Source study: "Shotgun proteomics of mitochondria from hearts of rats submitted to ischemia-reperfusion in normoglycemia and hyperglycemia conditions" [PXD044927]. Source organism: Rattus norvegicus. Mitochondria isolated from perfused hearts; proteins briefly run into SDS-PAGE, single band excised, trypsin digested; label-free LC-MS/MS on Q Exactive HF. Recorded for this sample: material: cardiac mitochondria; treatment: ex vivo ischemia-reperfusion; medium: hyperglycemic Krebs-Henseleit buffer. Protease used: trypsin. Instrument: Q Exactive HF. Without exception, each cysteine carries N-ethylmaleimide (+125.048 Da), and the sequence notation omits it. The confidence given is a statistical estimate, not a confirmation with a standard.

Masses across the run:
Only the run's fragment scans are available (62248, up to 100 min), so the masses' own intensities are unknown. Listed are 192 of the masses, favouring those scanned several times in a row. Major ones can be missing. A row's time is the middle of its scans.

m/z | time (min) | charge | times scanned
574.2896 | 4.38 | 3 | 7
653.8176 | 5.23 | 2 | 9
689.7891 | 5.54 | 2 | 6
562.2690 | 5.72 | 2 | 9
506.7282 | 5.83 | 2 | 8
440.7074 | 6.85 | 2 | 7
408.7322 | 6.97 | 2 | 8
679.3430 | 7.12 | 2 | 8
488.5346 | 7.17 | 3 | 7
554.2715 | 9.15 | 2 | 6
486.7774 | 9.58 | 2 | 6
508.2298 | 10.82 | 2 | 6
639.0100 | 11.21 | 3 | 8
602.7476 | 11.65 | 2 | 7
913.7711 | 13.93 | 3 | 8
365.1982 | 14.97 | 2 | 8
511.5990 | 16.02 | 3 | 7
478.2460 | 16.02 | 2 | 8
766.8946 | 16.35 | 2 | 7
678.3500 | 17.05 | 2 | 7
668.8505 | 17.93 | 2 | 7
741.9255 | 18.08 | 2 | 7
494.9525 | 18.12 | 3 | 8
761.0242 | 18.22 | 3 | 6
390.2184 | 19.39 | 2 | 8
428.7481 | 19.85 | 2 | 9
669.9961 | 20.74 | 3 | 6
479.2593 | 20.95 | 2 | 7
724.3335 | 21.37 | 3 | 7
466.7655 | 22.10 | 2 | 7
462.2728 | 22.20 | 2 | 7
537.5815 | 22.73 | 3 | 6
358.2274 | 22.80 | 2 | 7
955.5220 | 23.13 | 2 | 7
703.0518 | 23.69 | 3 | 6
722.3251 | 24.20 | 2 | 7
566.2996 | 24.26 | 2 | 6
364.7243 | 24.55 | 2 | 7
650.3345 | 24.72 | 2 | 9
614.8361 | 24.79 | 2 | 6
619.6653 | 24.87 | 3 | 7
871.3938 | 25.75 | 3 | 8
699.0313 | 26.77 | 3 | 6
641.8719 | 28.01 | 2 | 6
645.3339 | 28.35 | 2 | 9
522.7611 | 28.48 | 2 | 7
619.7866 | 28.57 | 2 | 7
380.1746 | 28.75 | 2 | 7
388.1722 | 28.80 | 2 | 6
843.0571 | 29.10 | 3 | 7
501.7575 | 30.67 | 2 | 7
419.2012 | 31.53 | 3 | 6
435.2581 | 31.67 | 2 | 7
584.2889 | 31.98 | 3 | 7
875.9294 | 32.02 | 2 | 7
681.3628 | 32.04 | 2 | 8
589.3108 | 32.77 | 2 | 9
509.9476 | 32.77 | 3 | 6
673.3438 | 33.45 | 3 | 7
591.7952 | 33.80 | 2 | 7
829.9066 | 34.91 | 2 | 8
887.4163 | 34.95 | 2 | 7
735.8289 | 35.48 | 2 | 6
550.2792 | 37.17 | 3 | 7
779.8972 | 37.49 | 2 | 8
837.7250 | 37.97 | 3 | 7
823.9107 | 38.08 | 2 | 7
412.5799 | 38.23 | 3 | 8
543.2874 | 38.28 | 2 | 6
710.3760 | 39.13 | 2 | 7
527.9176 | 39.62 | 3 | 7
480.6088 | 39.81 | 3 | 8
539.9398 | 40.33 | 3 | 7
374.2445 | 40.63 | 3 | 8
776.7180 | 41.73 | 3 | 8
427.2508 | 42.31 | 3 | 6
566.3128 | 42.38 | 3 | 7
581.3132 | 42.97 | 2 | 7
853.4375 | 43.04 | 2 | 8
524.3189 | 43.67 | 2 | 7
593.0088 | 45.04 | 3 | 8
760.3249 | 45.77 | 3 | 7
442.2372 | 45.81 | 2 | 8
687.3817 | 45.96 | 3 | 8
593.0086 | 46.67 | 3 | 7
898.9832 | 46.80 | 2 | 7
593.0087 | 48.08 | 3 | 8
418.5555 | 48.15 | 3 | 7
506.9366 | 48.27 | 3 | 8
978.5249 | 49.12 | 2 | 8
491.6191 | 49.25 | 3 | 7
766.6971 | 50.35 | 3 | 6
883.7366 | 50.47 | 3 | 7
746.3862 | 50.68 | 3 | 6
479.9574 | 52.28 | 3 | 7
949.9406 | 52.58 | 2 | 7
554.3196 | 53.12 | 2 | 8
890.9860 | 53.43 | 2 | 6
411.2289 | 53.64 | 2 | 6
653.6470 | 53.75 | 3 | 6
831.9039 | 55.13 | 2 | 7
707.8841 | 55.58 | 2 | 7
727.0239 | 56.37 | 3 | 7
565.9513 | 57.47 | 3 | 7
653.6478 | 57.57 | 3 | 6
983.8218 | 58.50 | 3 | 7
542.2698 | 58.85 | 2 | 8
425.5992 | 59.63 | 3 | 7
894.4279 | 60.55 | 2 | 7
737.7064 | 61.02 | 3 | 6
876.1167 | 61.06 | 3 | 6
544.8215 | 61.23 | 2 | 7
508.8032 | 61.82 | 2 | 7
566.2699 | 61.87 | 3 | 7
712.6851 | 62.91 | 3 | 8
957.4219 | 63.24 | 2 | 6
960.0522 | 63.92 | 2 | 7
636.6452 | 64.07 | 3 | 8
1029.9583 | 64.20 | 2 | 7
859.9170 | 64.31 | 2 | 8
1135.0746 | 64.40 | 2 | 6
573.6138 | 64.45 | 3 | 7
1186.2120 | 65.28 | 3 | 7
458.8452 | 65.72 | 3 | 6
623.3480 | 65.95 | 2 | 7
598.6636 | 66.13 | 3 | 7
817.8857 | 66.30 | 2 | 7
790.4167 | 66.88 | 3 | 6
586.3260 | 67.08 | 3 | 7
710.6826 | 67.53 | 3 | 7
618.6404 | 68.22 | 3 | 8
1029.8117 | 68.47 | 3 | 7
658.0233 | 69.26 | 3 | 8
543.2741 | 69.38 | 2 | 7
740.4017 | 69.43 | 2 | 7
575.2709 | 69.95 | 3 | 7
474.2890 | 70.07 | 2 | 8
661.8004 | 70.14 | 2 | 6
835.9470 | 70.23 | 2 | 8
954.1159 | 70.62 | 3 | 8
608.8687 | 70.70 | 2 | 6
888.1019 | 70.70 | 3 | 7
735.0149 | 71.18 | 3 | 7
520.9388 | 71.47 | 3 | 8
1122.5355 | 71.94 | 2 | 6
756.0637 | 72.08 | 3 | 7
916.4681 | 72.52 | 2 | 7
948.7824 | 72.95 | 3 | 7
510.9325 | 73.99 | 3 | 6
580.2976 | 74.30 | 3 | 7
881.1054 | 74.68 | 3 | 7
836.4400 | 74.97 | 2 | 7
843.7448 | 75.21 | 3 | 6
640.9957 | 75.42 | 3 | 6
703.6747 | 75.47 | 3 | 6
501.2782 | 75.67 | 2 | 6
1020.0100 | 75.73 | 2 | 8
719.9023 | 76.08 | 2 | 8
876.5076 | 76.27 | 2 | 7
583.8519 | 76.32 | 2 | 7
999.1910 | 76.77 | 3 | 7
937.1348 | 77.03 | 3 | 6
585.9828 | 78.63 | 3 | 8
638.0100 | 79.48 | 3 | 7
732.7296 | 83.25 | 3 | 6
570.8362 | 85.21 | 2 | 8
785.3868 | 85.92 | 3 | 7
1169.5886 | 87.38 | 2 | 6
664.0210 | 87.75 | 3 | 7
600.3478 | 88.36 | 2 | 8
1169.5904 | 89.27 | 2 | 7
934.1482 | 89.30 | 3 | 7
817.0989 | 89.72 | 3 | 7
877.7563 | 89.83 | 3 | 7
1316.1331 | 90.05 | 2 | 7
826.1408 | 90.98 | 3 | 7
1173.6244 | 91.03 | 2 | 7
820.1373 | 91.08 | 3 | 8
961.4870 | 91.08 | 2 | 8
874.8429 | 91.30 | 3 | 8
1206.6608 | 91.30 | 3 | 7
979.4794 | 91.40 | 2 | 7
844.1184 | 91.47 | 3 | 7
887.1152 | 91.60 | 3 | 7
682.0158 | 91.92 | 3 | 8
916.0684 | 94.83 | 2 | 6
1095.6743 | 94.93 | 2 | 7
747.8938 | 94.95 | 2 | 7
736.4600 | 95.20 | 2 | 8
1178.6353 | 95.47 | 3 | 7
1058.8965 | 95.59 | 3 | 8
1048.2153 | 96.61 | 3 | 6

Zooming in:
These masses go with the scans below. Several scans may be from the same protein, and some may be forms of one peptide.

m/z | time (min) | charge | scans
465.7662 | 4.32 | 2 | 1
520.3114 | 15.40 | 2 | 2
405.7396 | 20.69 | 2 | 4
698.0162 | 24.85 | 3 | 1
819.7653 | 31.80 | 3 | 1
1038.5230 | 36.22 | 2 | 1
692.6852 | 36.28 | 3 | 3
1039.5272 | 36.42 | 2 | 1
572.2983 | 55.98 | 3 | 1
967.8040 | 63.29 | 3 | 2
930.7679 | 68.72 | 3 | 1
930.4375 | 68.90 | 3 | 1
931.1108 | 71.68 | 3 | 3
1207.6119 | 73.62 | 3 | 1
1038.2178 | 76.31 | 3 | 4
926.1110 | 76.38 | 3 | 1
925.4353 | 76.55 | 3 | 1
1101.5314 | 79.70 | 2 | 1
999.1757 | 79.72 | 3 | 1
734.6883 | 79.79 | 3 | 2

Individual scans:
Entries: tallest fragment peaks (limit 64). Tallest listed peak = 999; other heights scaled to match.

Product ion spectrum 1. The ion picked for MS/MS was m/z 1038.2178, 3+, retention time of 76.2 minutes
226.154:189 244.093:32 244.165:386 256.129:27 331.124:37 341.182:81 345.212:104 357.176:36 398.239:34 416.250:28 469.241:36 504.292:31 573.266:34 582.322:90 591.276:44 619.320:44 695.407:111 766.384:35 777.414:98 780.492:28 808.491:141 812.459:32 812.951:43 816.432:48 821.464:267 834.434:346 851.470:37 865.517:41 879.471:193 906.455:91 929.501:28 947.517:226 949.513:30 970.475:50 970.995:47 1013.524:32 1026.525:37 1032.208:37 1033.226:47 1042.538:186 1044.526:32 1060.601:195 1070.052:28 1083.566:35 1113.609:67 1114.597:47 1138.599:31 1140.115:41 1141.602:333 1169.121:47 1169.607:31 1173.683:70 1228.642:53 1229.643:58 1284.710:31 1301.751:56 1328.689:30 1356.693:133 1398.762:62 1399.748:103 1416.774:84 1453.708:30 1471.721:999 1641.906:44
Top hit: AYLRDFIYVSQDPKDQLLLGPTYATPK
Estimated probability: 99%
Alternatives: -
Assignments: 226.154 -> y2-H2O, 244.093 -> internal QD, 244.165 -> y2, 256.129 -> internal GPT, 331.124 -> internal SQD, 341.182 -> internal DPK, 345.212 -> y3, 357.176 -> internal DQL, 398.239 -> y4-H2O, 416.250 -> y4, 469.241 -> internal QDPK, 504.292 -> b4, 582.322 -> internal PKDQL, 619.320 -> b5, 695.407 -> internal PKDQLL, 766.384 -> b6, 777.414 -> y7, 812.459 -> y15-H2O²⁺, 812.951 -> y15-NH3²⁺, 816.432 -> y8-H2O, 821.464 -> y15²⁺, 834.434 -> y8, 879.471 -> b7, 906.455 -> b15²⁺, 929.501 -> y9-H2O, 947.517 -> y9, 970.475 -> b16²⁺, 1032.208 -> parent-H2O³⁺, 1042.538 -> b8, 1060.601 -> y10, 1083.566 -> b18²⁺, 1113.609 -> a9, 1140.115 -> b19²⁺, 1141.602 -> b9, 1173.683 -> y11, 1228.642 -> b10, 1229.643 -> b10 iso1, 1284.710 -> y12-NH3, 1301.751 -> y12, 1328.689 -> a11, 1356.693 -> b11, 1398.762 -> y13-H2O, 1399.748 -> y13-NH3, 1416.774 -> y13, 1453.708 -> b12-H2O, 1471.721 -> b12, 1641.906 -> y15

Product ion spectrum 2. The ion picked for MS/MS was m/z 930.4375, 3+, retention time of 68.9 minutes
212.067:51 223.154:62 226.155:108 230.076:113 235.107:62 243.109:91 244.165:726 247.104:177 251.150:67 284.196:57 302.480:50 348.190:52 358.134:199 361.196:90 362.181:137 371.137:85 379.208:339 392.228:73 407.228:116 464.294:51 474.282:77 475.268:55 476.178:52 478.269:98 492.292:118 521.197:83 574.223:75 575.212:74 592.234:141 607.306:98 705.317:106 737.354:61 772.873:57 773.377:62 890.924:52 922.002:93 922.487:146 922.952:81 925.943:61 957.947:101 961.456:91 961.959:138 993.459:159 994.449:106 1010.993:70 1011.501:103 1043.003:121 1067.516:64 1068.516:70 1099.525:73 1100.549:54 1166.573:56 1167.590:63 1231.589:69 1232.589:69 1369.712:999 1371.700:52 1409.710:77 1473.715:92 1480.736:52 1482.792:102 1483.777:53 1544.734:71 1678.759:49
Top hit: DGGQYALVAACAAGGQGHAM(+15.99)IVEAYPK
Estimated probability: 99%
Alternatives: -
Assignments: 212.067 -> b3-H2O, 226.155 -> y2-H2O, 230.076 -> b3, 243.109 -> internal GGQ, 244.165 -> y2, 284.196 -> internal ALV, 348.190 -> internal YAL, 358.134 -> b4, 371.137 -> internal AAC, 407.228 -> y3, 478.269 -> y4, 521.197 -> b5, 574.223 -> b6-H2O, 575.212 -> b6-NH3, 592.234 -> b6, 607.306 -> y5, 705.317 -> b7, 737.354 -> y14²⁺, 772.873 -> y15²⁺, 773.377 -> y15²⁺ iso1, 925.943 -> y18-CH4SO²⁺, 957.947 -> y18²⁺, 961.456 -> y19-CH4SO²⁺, 961.959 -> y19-CH4SO²⁺ iso1, 993.459 -> y19²⁺, 1010.993 -> y20-CH4SO²⁺, 1011.501 -> y20-CH4SO²⁺ iso1, 1043.003 -> y20²⁺, 1099.525 -> y21²⁺, 1409.710 -> y14-CH4SO, 1473.715 -> y14, 1544.734 -> y15
Looks chimeric with: QLHIPTMENGPELILR [z=2] - 379.208 -> b3, 492.292 -> b4, 1369.712 -> y12, 1482.792 -> y13

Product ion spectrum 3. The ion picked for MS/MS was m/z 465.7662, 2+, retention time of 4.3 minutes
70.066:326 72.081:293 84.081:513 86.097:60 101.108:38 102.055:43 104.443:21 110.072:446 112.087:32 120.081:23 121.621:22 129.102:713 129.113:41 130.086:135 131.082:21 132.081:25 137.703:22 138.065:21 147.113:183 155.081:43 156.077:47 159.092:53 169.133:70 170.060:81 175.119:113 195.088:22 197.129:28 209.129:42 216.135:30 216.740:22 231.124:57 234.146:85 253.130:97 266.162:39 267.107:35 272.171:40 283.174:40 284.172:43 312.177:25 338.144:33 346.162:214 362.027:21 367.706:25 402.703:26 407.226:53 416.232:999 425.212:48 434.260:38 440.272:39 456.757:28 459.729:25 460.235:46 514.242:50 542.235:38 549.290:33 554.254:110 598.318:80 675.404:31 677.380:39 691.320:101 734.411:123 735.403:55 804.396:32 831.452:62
Top hit: VPGKDTVSK
Estimated probability: 99%
Alternatives: -
Assignments: 70.066 -> imm(P), 72.081 -> imm(V), 84.081 -> imm(K-NH3), 101.108 -> imm(K), 129.102 -> y1-H2O, 130.086 -> y1-NH3, 147.113 -> y1, 155.081 -> internal PG, 169.133 -> a2, 197.129 -> b2, 216.135 -> y2-H2O, 234.146 -> y2, 367.706 -> y7²⁺, 407.226 -> y8-H2O²⁺, 416.232 -> y8²⁺, 434.260 -> y4, 456.757 -> parent-H2O²⁺, 549.290 -> y5, 598.318 -> b6, 677.380 -> y6, 734.411 -> y7, 831.452 -> y8
Looks chimeric with: KLHEYSR [z=2] - 175.119 -> y1, 425.212 -> y3, 554.254 -> y4, 691.320 -> y5, 804.396 -> y6

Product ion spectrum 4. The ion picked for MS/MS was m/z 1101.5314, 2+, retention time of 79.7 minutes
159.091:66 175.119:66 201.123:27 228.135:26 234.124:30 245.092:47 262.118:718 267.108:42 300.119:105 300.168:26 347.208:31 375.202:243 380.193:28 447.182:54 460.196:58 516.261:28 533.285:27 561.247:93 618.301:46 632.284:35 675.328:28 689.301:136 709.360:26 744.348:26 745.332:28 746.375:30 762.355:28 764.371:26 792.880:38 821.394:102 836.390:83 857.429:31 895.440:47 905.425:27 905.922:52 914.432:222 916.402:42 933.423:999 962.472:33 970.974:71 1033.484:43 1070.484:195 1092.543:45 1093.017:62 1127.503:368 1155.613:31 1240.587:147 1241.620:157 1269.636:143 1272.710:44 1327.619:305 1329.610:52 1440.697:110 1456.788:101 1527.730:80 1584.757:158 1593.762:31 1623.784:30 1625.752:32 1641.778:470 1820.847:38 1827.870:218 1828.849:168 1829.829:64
Top hit: FNIWGGSLSLGHPFGATGCR
Estimated probability: 99%
Alternatives: -
Assignments: 159.091 -> imm(W), 175.119 -> y1, 201.123 -> internal SL, 228.135 -> internal NI, 234.124 -> a2, 245.092 -> b2-NH3, 262.118 -> b2, 300.168 -> internal IW, 347.208 -> a3, 375.202 -> b3, 460.196 -> y3, 561.247 -> y4, 618.301 -> b5, 632.284 -> y5, 675.328 -> b6, 689.301 -> y6, 744.348 -> b7-H2O, 745.332 -> b7-NH3, 762.355 -> b7, 764.371 -> y14²⁺, 792.880 -> y15²⁺, 821.394 -> y16²⁺, 857.429 -> b8-H2O, 905.425 -> y17-H2O²⁺, 905.922 -> y17-NH3²⁺, 914.432 -> y17²⁺, 916.402 -> y8-NH3, 933.423 -> y8, 962.472 -> b9, 970.974 -> y18²⁺, 1070.484 -> y9, 1093.017 -> parent-NH3²⁺, 1127.503 -> y10, 1240.587 -> y11, 1269.636 -> b12, 1327.619 -> y12, 1440.697 -> y13, 1527.730 -> y14, 1584.757 -> y15, 1641.778 -> y16, 1827.870 -> y17

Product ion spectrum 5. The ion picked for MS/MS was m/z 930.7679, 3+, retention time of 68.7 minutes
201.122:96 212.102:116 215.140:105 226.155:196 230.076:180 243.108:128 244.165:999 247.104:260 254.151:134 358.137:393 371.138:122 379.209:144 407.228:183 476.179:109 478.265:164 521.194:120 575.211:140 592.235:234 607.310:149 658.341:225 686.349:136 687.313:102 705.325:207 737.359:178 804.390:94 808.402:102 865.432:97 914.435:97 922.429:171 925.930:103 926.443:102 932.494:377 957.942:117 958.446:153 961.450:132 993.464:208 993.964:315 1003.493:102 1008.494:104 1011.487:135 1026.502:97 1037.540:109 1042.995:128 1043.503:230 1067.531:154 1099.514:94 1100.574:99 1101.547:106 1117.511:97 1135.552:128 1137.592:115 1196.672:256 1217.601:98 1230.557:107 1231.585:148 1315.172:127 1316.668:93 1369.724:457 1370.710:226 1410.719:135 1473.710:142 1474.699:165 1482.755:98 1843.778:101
Top hit: DGGQYALVAACAAGGQGHAM(+15.99)IVEAYPK with an M+1 precursor
Estimated probability: 70%
Alternatives: other (30%)
Assignments: 226.155 -> y2-H2O, 230.076 -> b3, 243.108 -> internal GGQ, 244.165 -> y2, 358.137 -> b4, 371.138 -> internal AAC, 407.228 -> y3, 478.265 -> y4, 521.194 -> b5, 575.211 -> b6-NH3, 592.235 -> b6, 607.310 -> y5, 687.313 -> b7-H2O, 705.325 -> b7, 737.359 -> y14²⁺, 804.390 -> b8, 808.402 -> y16²⁺, 922.429 -> y17²⁺, 957.942 -> y18²⁺, 958.446 -> y18²⁺ iso1, 993.464 -> y19²⁺, 993.964 -> y19²⁺ iso1, 1037.540 -> y9, 1042.995 -> y20²⁺, 1043.503 -> y20²⁺ iso1, 1473.710 -> y14

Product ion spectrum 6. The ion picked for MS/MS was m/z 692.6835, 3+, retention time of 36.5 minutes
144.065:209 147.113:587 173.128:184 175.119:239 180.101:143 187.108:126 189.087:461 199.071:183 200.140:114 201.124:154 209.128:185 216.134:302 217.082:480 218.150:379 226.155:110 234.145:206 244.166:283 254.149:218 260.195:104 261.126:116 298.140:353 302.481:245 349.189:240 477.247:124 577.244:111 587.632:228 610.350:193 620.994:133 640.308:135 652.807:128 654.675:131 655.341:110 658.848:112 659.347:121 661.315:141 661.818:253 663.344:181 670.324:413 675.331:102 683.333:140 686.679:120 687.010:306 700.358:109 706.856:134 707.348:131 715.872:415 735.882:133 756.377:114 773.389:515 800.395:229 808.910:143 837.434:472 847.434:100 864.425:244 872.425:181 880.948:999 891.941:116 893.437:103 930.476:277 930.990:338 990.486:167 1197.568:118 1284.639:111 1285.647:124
Top hit: DTVSKDNGIRPSSLEQMAK
Estimated probability: 99%
Alternatives: -
Assignments: 147.113 -> y1, 187.108 -> internal VS, 189.087 -> a2, 199.071 -> b2-H2O, 200.140 -> y2-H2O, 201.124 -> y2-NH3, 216.134 -> internal SK, 217.082 -> b2, 218.150 -> y2, 298.140 -> b3-H2O, 349.189 -> y3, 477.247 -> y4, 587.632 -> y16³⁺, 658.848 -> y12²⁺, 659.347 -> y12²⁺ iso1, 670.324 -> b13-H2O²⁺, 686.679 -> parent-H2O³⁺, 687.010 -> parent-NH3³⁺, 706.856 -> y13-H2O²⁺, 707.348 -> y13-NH3²⁺, 715.872 -> y13²⁺, 735.882 -> b14²⁺, 773.389 -> y14²⁺, 800.395 -> b15²⁺, 837.434 -> y15²⁺, 864.425 -> b16²⁺, 872.425 -> y16-NH3²⁺, 880.948 -> y16²⁺, 893.437 -> y8, 930.476 -> y17²⁺, 990.486 -> y9

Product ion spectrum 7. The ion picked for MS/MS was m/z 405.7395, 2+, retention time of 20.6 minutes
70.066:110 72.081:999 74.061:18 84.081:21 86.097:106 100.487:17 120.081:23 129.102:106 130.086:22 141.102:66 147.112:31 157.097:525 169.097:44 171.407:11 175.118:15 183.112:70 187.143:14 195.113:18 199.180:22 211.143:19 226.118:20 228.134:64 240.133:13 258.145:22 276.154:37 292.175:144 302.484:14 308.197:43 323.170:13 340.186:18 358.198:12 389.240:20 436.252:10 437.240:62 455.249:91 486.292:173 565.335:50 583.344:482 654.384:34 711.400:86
Top hit: VGAPPLEK
Estimated probability: 99%
Alternatives: -
Assignments: 70.066 -> imm(P), 72.081 -> imm(V), 84.081 -> imm(K-NH3), 86.097 -> imm(L/I), 129.102 -> a2, 130.086 -> y1-NH3, 141.102 -> internal AP-CO, 147.112 -> y1, 157.097 -> b2, 169.097 -> internal AP, 195.113 -> internal PP, 211.143 -> internal PL, 226.118 -> internal GAP, 228.134 -> b3, 258.145 -> y2-H2O, 276.154 -> y2, 292.175 -> y5²⁺, 308.197 -> internal PPL, 323.170 -> internal GAPP, 340.186 -> internal PLE, 389.240 -> y3, 437.240 -> internal PPLE, 486.292 -> y4, 565.335 -> y5-H2O, 583.344 -> y5, 654.384 -> y6, 711.400 -> y7

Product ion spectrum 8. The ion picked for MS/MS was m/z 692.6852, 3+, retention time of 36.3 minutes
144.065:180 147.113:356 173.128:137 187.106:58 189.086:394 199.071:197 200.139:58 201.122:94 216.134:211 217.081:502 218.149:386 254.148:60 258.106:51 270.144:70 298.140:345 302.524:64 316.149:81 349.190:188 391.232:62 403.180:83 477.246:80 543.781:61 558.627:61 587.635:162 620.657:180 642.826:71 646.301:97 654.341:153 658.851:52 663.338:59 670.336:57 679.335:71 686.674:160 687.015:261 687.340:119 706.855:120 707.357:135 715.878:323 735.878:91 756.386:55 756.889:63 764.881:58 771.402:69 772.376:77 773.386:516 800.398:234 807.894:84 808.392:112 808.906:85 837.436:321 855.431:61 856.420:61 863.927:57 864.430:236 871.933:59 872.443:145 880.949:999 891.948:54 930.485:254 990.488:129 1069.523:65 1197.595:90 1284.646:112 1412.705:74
Same precursor as scan 6 and at about the same time. Recurring here: scan 6's y9, y12²⁺, y13²⁺, y14²⁺, y15²⁺, y16²⁺, y16³⁺ and y17²⁺.
Top hit: DTVSKDNGIRPSSLEQMAK
Estimated probability: 99%
Alternatives: -
Assignments: 147.113 -> y1, 187.106 -> internal VS, 189.086 -> a2, 199.071 -> b2-H2O, 200.139 -> y2-H2O, 201.122 -> y2-NH3, 216.134 -> internal SK, 217.081 -> b2, 218.149 -> y2, 258.106 -> internal EQ, 298.140 -> b3-H2O, 316.149 -> b3, 349.190 -> y3, 403.180 -> b4, 477.246 -> y4, 543.781 -> b10²⁺, 587.635 -> y16³⁺, 620.657 -> y17³⁺, 646.301 -> b6, 654.341 -> y18³⁺, 658.851 -> y12²⁺, 670.336 -> b13-H2O²⁺, 679.335 -> b13²⁺, 686.674 -> parent-H2O³⁺, 687.015 -> parent-NH3³⁺, 707.357 -> y13-NH3²⁺, 715.878 -> y13²⁺, 735.878 -> b14²⁺, 764.881 -> y14-NH3²⁺, 773.386 -> y14²⁺, 800.398 -> b15²⁺, 837.436 -> y15²⁺, 855.431 -> b16-H2O²⁺, 864.430 -> b16²⁺, 872.443 -> y16-NH3²⁺, 880.949 -> y16²⁺, 930.485 -> y17²⁺, 990.488 -> y9, 1069.523 -> b10-NH3

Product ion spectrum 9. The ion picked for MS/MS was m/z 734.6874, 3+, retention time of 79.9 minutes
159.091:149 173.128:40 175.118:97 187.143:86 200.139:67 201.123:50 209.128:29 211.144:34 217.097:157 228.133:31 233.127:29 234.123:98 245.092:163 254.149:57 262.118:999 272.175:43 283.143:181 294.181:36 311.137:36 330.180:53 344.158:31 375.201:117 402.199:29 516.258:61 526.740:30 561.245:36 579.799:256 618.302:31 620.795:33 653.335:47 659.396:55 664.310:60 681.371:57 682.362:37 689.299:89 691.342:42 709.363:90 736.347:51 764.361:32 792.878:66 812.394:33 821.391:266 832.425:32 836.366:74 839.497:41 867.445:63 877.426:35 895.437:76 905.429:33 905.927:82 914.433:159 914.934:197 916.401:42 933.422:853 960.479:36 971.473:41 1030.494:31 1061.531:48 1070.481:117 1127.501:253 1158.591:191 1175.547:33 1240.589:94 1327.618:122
The same neutral mass as scan 4, at another charge and at about the same time. Shared peaks include scan 4's y8, y9, y10, y11, y12, y15²⁺, y16²⁺ and y17²⁺.
Top hit: FNIWGGSLSLGHPFGATGCR
Estimated probability: 99%
Alternatives: -
Assignments: 159.091 -> imm(W), 173.128 -> internal SL-CO, 175.118 -> y1, 200.139 -> internal NI-CO, 201.123 -> internal SL, 228.133 -> internal NI, 234.123 -> a2, 245.092 -> b2-NH3, 262.118 -> b2, 375.201 -> b3, 526.740 -> y9-H2O²⁺, 561.245 -> y4, 618.302 -> b5, 620.795 -> y11²⁺, 664.310 -> y12²⁺, 689.299 -> y6, 792.878 -> y15²⁺, 821.391 -> y16²⁺, 836.366 -> y7, 905.429 -> y17-H2O²⁺, 914.433 -> y17²⁺, 914.934 -> y17²⁺ iso1, 916.401 -> y8-NH3, 933.422 -> y8, 1070.481 -> y9, 1127.501 -> y10, 1240.589 -> y11, 1327.618 -> y12

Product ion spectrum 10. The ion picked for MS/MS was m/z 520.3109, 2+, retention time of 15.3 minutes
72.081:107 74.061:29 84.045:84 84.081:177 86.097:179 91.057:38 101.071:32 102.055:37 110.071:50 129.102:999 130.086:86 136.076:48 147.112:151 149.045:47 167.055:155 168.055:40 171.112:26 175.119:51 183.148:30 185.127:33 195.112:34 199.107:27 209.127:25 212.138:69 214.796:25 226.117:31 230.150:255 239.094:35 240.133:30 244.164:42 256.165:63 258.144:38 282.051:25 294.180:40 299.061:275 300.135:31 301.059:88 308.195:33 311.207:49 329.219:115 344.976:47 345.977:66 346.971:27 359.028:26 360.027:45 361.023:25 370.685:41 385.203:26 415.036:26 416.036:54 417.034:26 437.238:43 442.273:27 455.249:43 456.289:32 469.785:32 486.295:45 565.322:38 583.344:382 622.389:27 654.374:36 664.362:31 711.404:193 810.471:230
Against scan 7, this peptide measures about 229.14 Da heavier. The peaks in common include scan 7's y1, y4, y5, y6 and y7.
Top hit: TKVGAPPLEK
Estimated probability: 99%
Alternatives: -
Assignments: 72.081 -> imm(V), 74.061 -> a1, 84.045 -> imm(E-H2O), 84.081 -> imm(K-NH3), 86.097 -> imm(L/I), 102.055 -> imm(E), 129.102 -> y1-H2O, 130.086 -> y1-NH3, 147.112 -> y1, 212.138 -> b2-H2O, 226.117 -> internal GAP, 230.150 -> b2, 258.144 -> y2-H2O, 308.195 -> internal PPL, 311.207 -> b3-H2O, 329.219 -> b3, 437.238 -> internal PPLE, 469.785 -> y9²⁺, 486.295 -> y4, 583.344 -> y5, 654.374 -> y6, 711.404 -> y7, 810.471 -> y8

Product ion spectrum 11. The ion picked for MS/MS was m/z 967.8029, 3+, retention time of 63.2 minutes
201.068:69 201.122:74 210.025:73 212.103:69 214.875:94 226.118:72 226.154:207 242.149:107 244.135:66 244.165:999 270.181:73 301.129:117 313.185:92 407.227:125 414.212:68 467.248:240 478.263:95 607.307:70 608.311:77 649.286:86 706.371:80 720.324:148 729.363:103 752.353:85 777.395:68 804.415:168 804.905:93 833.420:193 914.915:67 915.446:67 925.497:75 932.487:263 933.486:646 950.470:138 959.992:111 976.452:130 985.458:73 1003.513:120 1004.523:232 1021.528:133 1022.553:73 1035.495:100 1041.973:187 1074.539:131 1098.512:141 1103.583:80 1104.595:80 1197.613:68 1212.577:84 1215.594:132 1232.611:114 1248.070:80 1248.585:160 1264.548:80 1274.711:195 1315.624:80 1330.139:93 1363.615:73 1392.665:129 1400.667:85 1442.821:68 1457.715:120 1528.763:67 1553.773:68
Against scan 2, the neutral mass is about 112.10 Da heavier. Recurring here: that scan's y2, y3, y4 and y5.
Top hit: KDGGQYALVAACAAGGQGHAMIVEAYPK
Estimated probability: 99%
Alternatives: -
Assignments: 226.118 -> b2-H2O, 226.154 -> y2-H2O, 242.149 -> internal VAA, 244.165 -> y2, 407.227 -> y3, 467.248 -> y8-NH3²⁺, 478.263 -> y4, 607.307 -> y5, 608.311 -> y11²⁺, 649.286 -> b6, 706.371 -> y6, 720.324 -> b7, 729.363 -> y14²⁺, 833.420 -> b8, 915.446 -> b9-NH3, 932.487 -> b9, 933.486 -> y8-NH3, 976.452 -> b20²⁺, 985.458 -> y19²⁺, 1003.513 -> b10, 1004.523 -> y9-NH3, 1021.528 -> y9, 1041.973 -> b21²⁺, 1074.539 -> b11, 1098.512 -> b22²⁺, 1197.613 -> y11-H2O, 1212.577 -> b24²⁺, 1215.594 -> y11, 1248.070 -> b25²⁺, 1400.667 -> y13, 1457.715 -> y14, 1528.763 -> y15

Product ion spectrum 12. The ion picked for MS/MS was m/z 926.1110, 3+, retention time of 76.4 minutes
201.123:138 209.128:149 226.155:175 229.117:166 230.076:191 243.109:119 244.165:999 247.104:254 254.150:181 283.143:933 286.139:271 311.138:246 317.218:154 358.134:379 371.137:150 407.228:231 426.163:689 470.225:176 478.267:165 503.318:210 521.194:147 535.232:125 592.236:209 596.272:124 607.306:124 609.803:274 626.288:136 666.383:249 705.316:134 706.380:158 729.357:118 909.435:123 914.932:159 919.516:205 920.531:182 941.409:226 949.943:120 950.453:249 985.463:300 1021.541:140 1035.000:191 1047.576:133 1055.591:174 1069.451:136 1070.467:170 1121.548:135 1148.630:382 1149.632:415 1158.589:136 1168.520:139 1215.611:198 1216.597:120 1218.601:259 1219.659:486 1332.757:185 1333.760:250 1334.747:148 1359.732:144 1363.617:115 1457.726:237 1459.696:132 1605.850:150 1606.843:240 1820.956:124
Top hit: DGGQYALVAACAAGGQGHAMIVEAYPK with an M+3 precursor
Estimated probability: 99%
Alternatives: -
Assignments: 226.155 -> y2-H2O, 230.076 -> b3, 243.109 -> internal GGQ, 244.165 -> y2, 358.134 -> b4, 371.137 -> internal AAC, 407.228 -> y3, 478.267 -> y4, 521.194 -> b5, 592.236 -> b6, 607.306 -> y5, 705.316 -> b7, 706.380 -> y6, 729.357 -> y14²⁺, 949.943 -> y18²⁺, 985.463 -> y19²⁺, 1021.541 -> y9, 1035.000 -> y20²⁺, 1158.589 -> y10, 1215.611 -> y11, 1457.726 -> y14

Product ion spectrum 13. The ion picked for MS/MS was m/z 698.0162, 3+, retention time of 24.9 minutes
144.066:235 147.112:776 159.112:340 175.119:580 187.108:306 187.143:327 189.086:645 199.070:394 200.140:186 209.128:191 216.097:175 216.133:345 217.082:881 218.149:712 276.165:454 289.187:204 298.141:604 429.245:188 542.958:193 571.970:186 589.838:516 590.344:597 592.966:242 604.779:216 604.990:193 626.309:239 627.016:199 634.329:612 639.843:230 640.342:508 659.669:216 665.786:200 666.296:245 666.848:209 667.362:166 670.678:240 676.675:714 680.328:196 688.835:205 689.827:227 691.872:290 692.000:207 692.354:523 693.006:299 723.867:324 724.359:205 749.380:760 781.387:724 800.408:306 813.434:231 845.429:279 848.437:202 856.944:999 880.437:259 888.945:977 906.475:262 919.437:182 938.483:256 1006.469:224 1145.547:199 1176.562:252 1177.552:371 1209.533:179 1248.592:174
Against scan 8, this peptide measures about 15.99 Da heavier. The peaks in common include that scan's b2, b15²⁺, y1 and y2. Moved by the same mass, divided by the ion's charge: scan 8's y9 to 1006.469, y12²⁺ to 666.848, y13²⁺ to 723.867, y14²⁺ to 781.387, y15²⁺ to 845.429.
Top hit: DTVSKDNGIRPSSLEQM(+15.99)AK
Estimated probability: 99%
Alternatives: -
Assignments: 147.112 -> y1, 189.086 -> a2, 199.070 -> b2-H2O, 200.140 -> y2-H2O, 217.082 -> b2, 218.149 -> y2, 298.141 -> b3-H2O, 429.245 -> y4-CH4SO, 592.966 -> y16³⁺, 659.669 -> y18³⁺, 666.848 -> y12²⁺, 691.872 -> y13-CH4SO²⁺, 692.000 -> parent-H2O³⁺, 692.354 -> parent-NH3³⁺, 723.867 -> y13²⁺, 749.380 -> y14-CH4SO²⁺, 781.387 -> y14²⁺, 800.408 -> b15²⁺, 813.434 -> y15-CH4SO²⁺, 845.429 -> y15²⁺, 856.944 -> y16-CH4SO²⁺, 880.437 -> y16-NH3²⁺, 888.945 -> y16²⁺, 906.475 -> y17-CH4SO²⁺, 938.483 -> y17²⁺, 1006.469 -> y9, 1145.547 -> y10-NH3

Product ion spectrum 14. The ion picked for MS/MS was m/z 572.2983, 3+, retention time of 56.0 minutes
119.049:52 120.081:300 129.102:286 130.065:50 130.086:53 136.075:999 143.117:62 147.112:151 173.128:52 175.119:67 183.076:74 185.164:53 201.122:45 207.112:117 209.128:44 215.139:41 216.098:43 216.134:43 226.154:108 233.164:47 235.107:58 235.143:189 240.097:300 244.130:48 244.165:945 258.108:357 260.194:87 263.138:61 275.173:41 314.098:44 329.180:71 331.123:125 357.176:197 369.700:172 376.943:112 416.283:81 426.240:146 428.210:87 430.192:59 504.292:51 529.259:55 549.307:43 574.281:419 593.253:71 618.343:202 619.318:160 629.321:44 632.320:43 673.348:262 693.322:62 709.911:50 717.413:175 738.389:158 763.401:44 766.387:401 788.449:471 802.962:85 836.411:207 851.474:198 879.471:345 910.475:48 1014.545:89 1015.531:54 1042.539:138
Compared with scan 1, the neutral mass is about 1397.76 Da lighter. Shared peaks include scan 1's b4, b5, b6, b7, b8 and y2.
Top hit: AYLRDFIYVSQDPK
Estimated probability: 99%
Alternatives: -
Assignments: 120.081 -> imm(F), 129.102 -> y1-H2O, 130.086 -> y1-NH3, 136.075 -> imm(Y), 147.112 -> y1, 207.112 -> a2, 216.098 -> internal SQ, 226.154 -> y2-H2O, 235.107 -> b2, 235.143 -> internal YV-CO, 244.130 -> y4²⁺, 244.165 -> y2, 263.138 -> internal YV, 331.123 -> internal SQD, 430.192 -> internal VSQD, 504.292 -> b4, 574.281 -> y5, 619.318 -> b5, 673.348 -> y6, 738.389 -> a6, 766.387 -> b6, 836.411 -> y7, 851.474 -> a7, 879.471 -> b7, 1042.539 -> b8

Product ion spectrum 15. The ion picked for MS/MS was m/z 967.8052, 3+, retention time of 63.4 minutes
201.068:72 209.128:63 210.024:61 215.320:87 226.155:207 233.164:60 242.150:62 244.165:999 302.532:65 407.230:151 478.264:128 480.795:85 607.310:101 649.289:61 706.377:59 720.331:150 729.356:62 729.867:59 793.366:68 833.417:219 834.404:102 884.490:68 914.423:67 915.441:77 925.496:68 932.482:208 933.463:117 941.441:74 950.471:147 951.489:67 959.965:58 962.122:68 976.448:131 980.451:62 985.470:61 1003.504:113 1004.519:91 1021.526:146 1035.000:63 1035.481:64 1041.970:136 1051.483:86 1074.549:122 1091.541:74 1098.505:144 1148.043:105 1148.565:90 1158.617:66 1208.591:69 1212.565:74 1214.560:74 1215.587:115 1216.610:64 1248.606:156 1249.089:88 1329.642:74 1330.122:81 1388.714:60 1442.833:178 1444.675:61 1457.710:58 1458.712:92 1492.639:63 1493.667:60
Same precursor as scan 11 and at about the same time. The peaks in common include scan 11's y3, y4, y5, y6, y9, y14, y14²⁺ and y19²⁺.
Top hit: KDGGQYALVAACAAGGQGHAMIVEAYPK
Estimated probability: 99%
Alternatives: -
Assignments: 226.155 -> y2-H2O, 242.150 -> internal VAA, 244.165 -> y2, 407.230 -> y3, 478.264 -> y4, 607.310 -> y5, 649.289 -> b6, 706.377 -> y6, 720.331 -> b7, 729.356 -> y14²⁺, 833.417 -> b8, 914.423 -> y17²⁺, 915.441 -> b9-NH3, 932.482 -> b9, 933.463 -> y8-NH3, 941.441 -> y18-NH3²⁺, 962.122 -> parent-NH3³⁺, 976.448 -> b20²⁺, 985.470 -> y19²⁺, 1003.504 -> b10, 1004.519 -> y9-NH3, 1021.526 -> y9, 1035.000 -> y20²⁺, 1041.970 -> b21²⁺, 1074.549 -> b11, 1091.541 -> y21²⁺, 1098.505 -> b22²⁺, 1148.043 -> b23²⁺, 1158.617 -> y10, 1208.591 -> y23²⁺, 1212.565 -> b24²⁺, 1329.642 -> b26²⁺, 1444.675 -> b14, 1457.710 -> y14, 1458.712 -> y14 iso1

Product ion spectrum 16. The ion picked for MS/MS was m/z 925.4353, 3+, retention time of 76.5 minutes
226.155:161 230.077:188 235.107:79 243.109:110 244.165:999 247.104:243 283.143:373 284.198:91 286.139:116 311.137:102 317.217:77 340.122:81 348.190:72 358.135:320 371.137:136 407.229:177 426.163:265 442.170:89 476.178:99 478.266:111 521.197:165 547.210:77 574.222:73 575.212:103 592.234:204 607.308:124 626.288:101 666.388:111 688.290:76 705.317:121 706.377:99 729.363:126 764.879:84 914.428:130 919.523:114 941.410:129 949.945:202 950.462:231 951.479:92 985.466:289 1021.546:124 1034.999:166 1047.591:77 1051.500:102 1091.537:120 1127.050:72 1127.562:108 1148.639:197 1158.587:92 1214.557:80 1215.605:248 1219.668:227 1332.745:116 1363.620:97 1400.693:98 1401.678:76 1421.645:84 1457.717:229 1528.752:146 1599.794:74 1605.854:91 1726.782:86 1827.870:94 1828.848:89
Top hit: DGGQYALVAACAAGGQGHAMIVEAYPK with an M+1 precursor
Estimated probability: 99%
Alternatives: -
Assignments: 226.155 -> y2-H2O, 230.077 -> b3, 235.107 -> internal YA, 243.109 -> internal GGQ, 244.165 -> y2, 284.198 -> internal ALV, 340.122 -> b4-H2O, 348.190 -> internal YAL, 358.135 -> b4, 371.137 -> internal AAC, 407.229 -> y3, 478.266 -> y4, 521.197 -> b5, 574.222 -> b6-H2O, 575.212 -> b6-NH3, 592.234 -> b6, 607.308 -> y5, 688.290 -> b7-NH3, 705.317 -> b7, 706.377 -> y6, 729.363 -> y14²⁺, 764.879 -> y15²⁺, 914.428 -> y17²⁺, 949.945 -> y18²⁺, 985.466 -> y19²⁺, 1021.546 -> y9, 1034.999 -> y20²⁺, 1091.537 -> y21²⁺, 1127.050 -> y22²⁺, 1158.587 -> y10, 1215.605 -> y11, 1400.693 -> y13, 1457.717 -> y14, 1528.752 -> y15, 1599.794 -> y16

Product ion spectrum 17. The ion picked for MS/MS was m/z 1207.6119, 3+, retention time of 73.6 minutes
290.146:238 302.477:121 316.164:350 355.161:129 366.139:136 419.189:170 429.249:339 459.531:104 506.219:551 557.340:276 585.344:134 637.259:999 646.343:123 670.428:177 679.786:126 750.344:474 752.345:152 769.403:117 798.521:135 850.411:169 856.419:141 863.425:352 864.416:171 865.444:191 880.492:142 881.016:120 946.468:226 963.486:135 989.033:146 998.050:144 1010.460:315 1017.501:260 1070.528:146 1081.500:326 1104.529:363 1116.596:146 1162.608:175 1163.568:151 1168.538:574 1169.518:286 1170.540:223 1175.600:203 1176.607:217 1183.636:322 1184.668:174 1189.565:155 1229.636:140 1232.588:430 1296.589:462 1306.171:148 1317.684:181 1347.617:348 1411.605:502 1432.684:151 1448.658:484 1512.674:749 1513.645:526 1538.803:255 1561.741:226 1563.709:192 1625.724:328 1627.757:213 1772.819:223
Top hit: LKPAFIKPYGTVTAANSSFLTDGASAM(+15.99)LIMSEDR with an M+2 precursor
Estimated probability: 85%
Alternatives: LKPAFIKPYGTVTAAN(+0.98)SSFLTDGASAM(+15.99)LIMSEDR with an M+1 precursor (10%)
The 1 Da shift has two readings: isotope or deamidation.
Assignments (top candidate): 290.146 -> y2, 316.164 -> internal PAF, 419.189 -> y3, 429.249 -> internal PAFI, 506.219 -> y4, 557.340 -> b5, 637.259 -> y5, 670.428 -> b6, 750.344 -> y6, 798.521 -> b7, 863.425 -> y7, 880.492 -> b17²⁺, 946.468 -> y8-CH4SO, 989.033 -> b19-NH3²⁺, 1010.460 -> y8, 1017.501 -> y9-CH4SO, 1081.500 -> y9, 1104.529 -> y10-CH4SO, 1168.538 -> y10, 1232.588 -> y12-CH4SO, 1296.589 -> y12, 1347.617 -> y13-CH4SO, 1411.605 -> y13, 1448.658 -> y14-CH4SO, 1512.674 -> y14, 1561.741 -> y15-CH4SO, 1772.819 -> y16

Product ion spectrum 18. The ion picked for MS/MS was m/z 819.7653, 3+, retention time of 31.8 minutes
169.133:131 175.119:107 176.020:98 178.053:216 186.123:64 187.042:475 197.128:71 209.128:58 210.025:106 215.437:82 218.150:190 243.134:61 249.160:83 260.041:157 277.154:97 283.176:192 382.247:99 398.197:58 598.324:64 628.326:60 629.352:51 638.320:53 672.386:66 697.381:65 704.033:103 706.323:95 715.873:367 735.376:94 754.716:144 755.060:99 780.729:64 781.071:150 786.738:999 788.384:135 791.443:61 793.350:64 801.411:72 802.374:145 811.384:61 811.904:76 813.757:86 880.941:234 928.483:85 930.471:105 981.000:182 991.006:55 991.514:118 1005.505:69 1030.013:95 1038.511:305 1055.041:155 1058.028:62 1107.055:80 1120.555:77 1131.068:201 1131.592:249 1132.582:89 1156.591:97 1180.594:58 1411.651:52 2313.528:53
Relative to scan 8, this peptide measures about 381.24 Da heavier. Recurring here: scan 8's y2, y13²⁺, y16²⁺ and y17²⁺. Shifted by that mass, divided by the ion's charge: scan 8's b2 to 598.324 (b6 here), b3 to 697.381 (b7 here), b15²⁺ to 991.006 (b19²⁺ here), b16²⁺ to 1055.041 (b20²⁺ here).
Top hit: VPGKDTVSKDNGIRPSSLEQMAK
Estimated probability: 90%
Alternatives: -
Assignments: 169.133 -> a2, 197.128 -> b2, 218.150 -> y2, 283.176 -> internal PGK, 382.247 -> b4, 398.197 -> internal PGKD, 598.324 -> b6, 697.381 -> b7, 715.873 -> y13²⁺, 735.376 -> y20³⁺, 786.738 -> y22³⁺, 788.384 -> y7-H2O, 813.757 -> parent-H2O³⁺, 880.941 -> y16²⁺, 930.471 -> y17²⁺, 981.000 -> y18²⁺, 991.006 -> b19²⁺, 991.514 -> b19²⁺ iso1, 1030.013 -> y19-NH3²⁺, 1038.511 -> y19²⁺, 1055.041 -> b20²⁺, 1120.555 -> b21²⁺, 1131.068 -> y21²⁺, 1180.594 -> b12-H2O

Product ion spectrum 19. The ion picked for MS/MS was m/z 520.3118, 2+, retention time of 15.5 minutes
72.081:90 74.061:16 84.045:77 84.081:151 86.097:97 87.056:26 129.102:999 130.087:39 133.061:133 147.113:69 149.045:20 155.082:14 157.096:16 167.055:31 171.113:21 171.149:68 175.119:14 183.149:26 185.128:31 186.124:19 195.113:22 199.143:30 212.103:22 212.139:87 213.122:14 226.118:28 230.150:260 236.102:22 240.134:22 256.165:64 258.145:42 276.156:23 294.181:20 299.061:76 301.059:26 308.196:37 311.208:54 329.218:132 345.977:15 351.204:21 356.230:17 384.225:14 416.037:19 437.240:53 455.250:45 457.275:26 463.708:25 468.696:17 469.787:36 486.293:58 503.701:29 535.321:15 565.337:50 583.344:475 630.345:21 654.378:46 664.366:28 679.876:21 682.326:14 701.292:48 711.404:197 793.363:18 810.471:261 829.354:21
The same precursor as scan 10 and at about the same time. Recurring here: that scan's b3, y1, y4, y5, y6, y7, y8 and y9²⁺.
Top hit: TKVGAPPLEK
Estimated probability: 99%
Alternatives: -
Assignments: 72.081 -> imm(V), 74.061 -> a1, 84.045 -> imm(E-H2O), 84.081 -> imm(K-NH3), 86.097 -> imm(L/I), 129.102 -> y1-H2O, 130.087 -> y1-NH3, 147.113 -> y1, 157.096 -> internal VG, 195.113 -> internal PP, 212.139 -> b2-H2O, 213.122 -> b2-NH3, 226.118 -> internal GAP, 230.150 -> b2, 258.145 -> y2-H2O, 276.156 -> y2, 308.196 -> internal PPL, 311.208 -> b3-H2O, 329.218 -> b3, 356.230 -> internal KVGA, 437.240 -> internal PPLE, 457.275 -> b5, 469.787 -> y9²⁺, 486.293 -> y4, 565.337 -> y5-H2O, 583.344 -> y5, 654.378 -> y6, 711.404 -> y7, 810.471 -> y8

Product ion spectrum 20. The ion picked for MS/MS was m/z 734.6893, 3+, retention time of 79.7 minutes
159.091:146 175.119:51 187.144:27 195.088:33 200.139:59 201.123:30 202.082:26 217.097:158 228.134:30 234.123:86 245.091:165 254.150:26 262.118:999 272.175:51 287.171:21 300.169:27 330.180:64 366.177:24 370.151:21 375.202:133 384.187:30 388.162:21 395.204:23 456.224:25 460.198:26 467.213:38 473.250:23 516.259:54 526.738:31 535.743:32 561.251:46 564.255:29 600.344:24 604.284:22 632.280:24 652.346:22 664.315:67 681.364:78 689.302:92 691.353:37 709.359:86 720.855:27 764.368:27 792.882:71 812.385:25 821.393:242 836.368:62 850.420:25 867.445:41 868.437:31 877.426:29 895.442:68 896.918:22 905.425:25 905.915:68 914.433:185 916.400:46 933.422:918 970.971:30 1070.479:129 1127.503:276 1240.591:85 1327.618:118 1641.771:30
Same neutral mass as scan 4, in a different charge state and at about the same time. The peaks in common include that scan's y11, y12, y14²⁺, y15²⁺, y16, y16²⁺, y17²⁺ and y18²⁺.
Top hit: FNIWGGSLSLGHPFGATGCR
Estimated probability: 99%
Alternatives: -
Assignments: 159.091 -> imm(W), 175.119 -> y1, 195.088 -> internal GH, 200.139 -> internal NI-CO, 201.123 -> internal SL, 202.082 -> internal GGS, 228.134 -> internal NI, 234.123 -> a2, 245.091 -> b2-NH3, 262.118 -> b2, 272.175 -> internal IW-CO, 300.169 -> internal IW, 375.202 -> b3, 388.162 -> internal WGGS, 395.204 -> internal SLGH, 460.198 -> y3, 467.213 -> y8²⁺, 526.738 -> y9-H2O²⁺, 535.743 -> y9²⁺, 564.255 -> y10²⁺, 632.280 -> y5, 664.315 -> y12²⁺, 689.302 -> y6, 720.855 -> y13²⁺, 764.368 -> y14²⁺, 792.882 -> y15²⁺, 812.385 -> y16-H2O²⁺, 821.393 -> y16²⁺, 836.368 -> y7, 905.425 -> y17-H2O²⁺, 905.915 -> y17-NH3²⁺, 914.433 -> y17²⁺, 916.400 -> y8-NH3, 933.422 -> y8, 970.971 -> y18²⁺, 1070.479 -> y9, 1127.503 -> y10, 1240.591 -> y11, 1327.618 -> y12, 1641.771 -> y16

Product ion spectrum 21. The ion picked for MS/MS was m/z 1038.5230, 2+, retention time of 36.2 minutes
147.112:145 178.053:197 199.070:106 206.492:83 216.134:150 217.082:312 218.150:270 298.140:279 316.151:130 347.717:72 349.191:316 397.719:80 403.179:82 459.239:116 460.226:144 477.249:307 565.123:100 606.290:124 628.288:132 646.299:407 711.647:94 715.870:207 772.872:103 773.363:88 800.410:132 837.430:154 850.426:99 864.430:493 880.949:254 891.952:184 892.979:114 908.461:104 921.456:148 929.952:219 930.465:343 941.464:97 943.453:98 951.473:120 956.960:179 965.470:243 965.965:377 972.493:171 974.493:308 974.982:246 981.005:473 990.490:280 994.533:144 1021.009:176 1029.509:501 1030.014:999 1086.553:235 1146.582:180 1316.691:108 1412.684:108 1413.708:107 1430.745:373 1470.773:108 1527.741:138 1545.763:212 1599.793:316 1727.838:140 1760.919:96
Same neutral mass as scan 8, in a different charge state and at about the same time. Recurring here: scan 8's y1, y2, y3, y4, y9, y13²⁺, y15²⁺ and y16²⁺.
Top hit: DTVSKDNGIRPSSLEQMAK
Estimated probability: 99%
Alternatives: -
Assignments: 147.112 -> y1, 199.070 -> b2-H2O, 216.134 -> internal SK, 217.082 -> b2, 218.150 -> y2, 298.140 -> b3-H2O, 316.151 -> b3, 349.191 -> y3, 403.179 -> b4, 459.239 -> y4-H2O, 460.226 -> y4-NH3, 477.249 -> y4, 606.290 -> y5, 628.288 -> b6-H2O, 646.299 -> b6, 715.870 -> y13²⁺, 800.410 -> b15²⁺, 837.430 -> y15²⁺, 864.430 -> b16²⁺, 880.949 -> y16²⁺, 929.952 -> b17²⁺, 930.465 -> b9, 956.960 -> b18-NH3²⁺, 965.470 -> b18²⁺, 965.965 -> b18²⁺ iso1, 972.493 -> y9-H2O, 981.005 -> y18²⁺, 990.490 -> y9, 1029.509 -> parent-H2O²⁺, 1030.014 -> parent-NH3²⁺, 1086.553 -> b10, 1146.582 -> y10, 1316.691 -> y12, 1413.708 -> y13-NH3, 1430.745 -> y13, 1470.773 -> b14, 1527.741 -> y14-H2O, 1545.763 -> y14, 1599.793 -> b15, 1727.838 -> b16, 1760.919 -> y16

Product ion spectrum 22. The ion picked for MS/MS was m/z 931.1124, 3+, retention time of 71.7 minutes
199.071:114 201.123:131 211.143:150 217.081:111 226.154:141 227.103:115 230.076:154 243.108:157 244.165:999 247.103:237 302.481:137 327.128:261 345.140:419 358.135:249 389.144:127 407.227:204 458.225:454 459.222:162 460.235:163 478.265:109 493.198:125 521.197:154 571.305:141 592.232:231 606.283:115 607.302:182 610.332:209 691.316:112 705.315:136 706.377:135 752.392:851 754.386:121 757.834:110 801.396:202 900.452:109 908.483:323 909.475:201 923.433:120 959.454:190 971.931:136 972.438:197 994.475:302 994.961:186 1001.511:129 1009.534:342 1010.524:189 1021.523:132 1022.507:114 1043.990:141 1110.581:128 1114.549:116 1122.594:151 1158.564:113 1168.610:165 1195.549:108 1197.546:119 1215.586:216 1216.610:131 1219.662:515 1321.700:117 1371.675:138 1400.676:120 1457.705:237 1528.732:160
Top hit: DGGQYALVAACAAGGQGHAM(+15.99)IVEAYPK with an M+2 precursor
Estimated probability: 85%
Alternatives: other (15%)
Assignments: 226.154 -> y2-H2O, 230.076 -> b3, 243.108 -> internal GGQ, 244.165 -> y2, 358.135 -> b4, 407.227 -> y3, 478.265 -> y4, 521.197 -> b5, 592.232 -> b6, 607.302 -> y5, 705.315 -> b7, 706.377 -> y6

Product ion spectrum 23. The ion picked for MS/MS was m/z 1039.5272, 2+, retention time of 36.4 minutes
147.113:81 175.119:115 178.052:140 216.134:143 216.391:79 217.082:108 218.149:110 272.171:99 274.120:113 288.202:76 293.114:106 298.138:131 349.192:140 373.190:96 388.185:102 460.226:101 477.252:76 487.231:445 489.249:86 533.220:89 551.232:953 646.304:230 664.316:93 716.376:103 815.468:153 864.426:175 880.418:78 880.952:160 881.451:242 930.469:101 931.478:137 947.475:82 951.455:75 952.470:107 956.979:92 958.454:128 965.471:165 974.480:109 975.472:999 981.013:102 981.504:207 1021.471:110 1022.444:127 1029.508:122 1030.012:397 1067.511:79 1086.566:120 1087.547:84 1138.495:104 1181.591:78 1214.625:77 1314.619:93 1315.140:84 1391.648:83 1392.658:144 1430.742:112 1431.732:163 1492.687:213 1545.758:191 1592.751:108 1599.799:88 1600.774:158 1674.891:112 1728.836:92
Top hit: DTVSKDNGIRPSSLEQMAK with an M+2 precursor
Estimated probability: 99%
Alternatives: -
Assignments: 147.113 -> y1, 217.082 -> b2, 218.149 -> y2, 298.138 -> b3-H2O, 349.192 -> y3, 460.226 -> y4-NH3, 477.252 -> y4, 487.231 -> y9-NH3²⁺, 646.304 -> b6, 864.426 -> b16²⁺, 880.952 -> y16²⁺, 881.451 -> y16²⁺ iso1, 965.471 -> b18²⁺, 981.013 -> y18²⁺, 1029.508 -> parent-H2O²⁺, 1030.012 -> parent-NH3²⁺, 1086.566 -> b10, 1430.742 -> y13, 1545.758 -> y14, 1599.799 -> b15

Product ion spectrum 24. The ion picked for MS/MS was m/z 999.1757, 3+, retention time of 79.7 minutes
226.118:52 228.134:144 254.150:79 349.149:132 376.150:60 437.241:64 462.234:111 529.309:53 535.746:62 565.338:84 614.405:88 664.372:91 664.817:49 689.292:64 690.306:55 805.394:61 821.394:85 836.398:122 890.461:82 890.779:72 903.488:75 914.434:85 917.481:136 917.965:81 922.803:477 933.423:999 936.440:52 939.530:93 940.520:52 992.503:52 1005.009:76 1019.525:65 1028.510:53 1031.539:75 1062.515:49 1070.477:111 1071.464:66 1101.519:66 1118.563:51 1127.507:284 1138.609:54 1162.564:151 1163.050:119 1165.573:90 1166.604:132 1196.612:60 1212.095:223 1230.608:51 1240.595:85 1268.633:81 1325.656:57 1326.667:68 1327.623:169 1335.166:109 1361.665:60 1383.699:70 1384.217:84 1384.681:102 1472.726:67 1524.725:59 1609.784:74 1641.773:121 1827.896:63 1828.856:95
Top hit: VGAPPLEKFNIWGGSLSLGHPFGATGCR with an M+2 precursor
Estimated probability: 90%
Alternatives: -
Assignments: 226.118 -> internal GAP, 228.134 -> b3, 437.241 -> internal PPLE, 535.746 -> y9²⁺, 565.338 -> internal PPLEK, 664.372 -> b7, 689.292 -> y6, 821.394 -> y16²⁺, 914.434 -> y17²⁺, 922.803 -> y25³⁺, 933.423 -> y8, 939.530 -> b9, 992.503 -> parent-H2O³⁺, 1070.477 -> y9, 1101.519 -> y20²⁺, 1127.507 -> y10, 1165.573 -> y21²⁺, 1240.595 -> y11, 1326.667 -> y24-NH3²⁺, 1327.623 -> y12, 1335.166 -> y24²⁺, 1383.699 -> y25²⁺, 1641.773 -> y16

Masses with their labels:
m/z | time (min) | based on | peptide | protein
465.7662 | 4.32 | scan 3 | VPGKDTVSK | Hadhb
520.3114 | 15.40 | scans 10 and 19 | TKVGAPPLEK | Hadhb
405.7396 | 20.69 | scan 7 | VGAPPLEK | Hadhb
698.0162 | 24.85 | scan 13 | DTVSKDNGIRPSSLEQM(+15.99)AK | Hadhb
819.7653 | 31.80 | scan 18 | VPGKDTVSKDNGIRPSSLEQMAK | Hadhb
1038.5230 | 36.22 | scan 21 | DTVSKDNGIRPSSLEQMAK | Hadhb
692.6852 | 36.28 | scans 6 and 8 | DTVSKDNGIRPSSLEQMAK | Hadhb
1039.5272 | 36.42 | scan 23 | DTVSKDNGIRPSSLEQMAK with an M+2 precursor | Hadhb
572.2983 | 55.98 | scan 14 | AYLRDFIYVSQDPK | Hadhb
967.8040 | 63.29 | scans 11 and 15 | KDGGQYALVAACAAGGQGHAMIVEAYPK | Hadhb
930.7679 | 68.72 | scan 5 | DGGQYALVAACAAGGQGHAM(+15.99)IVEAYPK with an M+1 precursor (uncertain) | Hadhb, if the peptide is right
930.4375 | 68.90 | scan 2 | DGGQYALVAACAAGGQGHAM(+15.99)IVEAYPK | Hadhb
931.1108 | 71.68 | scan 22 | DGGQYALVAACAAGGQGHAM(+15.99)IVEAYPK with an M+2 precursor | Hadhb
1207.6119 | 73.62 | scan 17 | LKPAFIKPYGTVTAANSSFLTDGASAM(+15.99)LIMSEDR with an M+2 precursor | Hadhb
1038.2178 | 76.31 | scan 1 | AYLRDFIYVSQDPKDQLLLGPTYATPK | Hadhb
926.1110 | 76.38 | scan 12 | DGGQYALVAACAAGGQGHAMIVEAYPK with an M+3 precursor | Hadhb
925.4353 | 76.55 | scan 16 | DGGQYALVAACAAGGQGHAMIVEAYPK with an M+1 precursor | Hadhb
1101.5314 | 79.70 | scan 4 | FNIWGGSLSLGHPFGATGCR | Hadhb
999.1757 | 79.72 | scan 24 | VGAPPLEKFNIWGGSLSLGHPFGATGCR with an M+2 precursor | Hadhb
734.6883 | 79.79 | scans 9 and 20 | FNIWGGSLSLGHPFGATGCR | Hadhb

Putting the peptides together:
- Scans 1, 2, 3, 4, 6, 7, 8, 9, 10, 11, 12, 13, 14, 15, 16, 17, 18, 19, 20, 21, 22, 23 and 24: 12 peptides of Trifunctional enzyme subunit beta, mitochondrial (Hadhb, Q60587). These scans cover residues 270-326, 336-362, 408-437 and 448-475 of its 475 residues. Scan 5 may belong here too.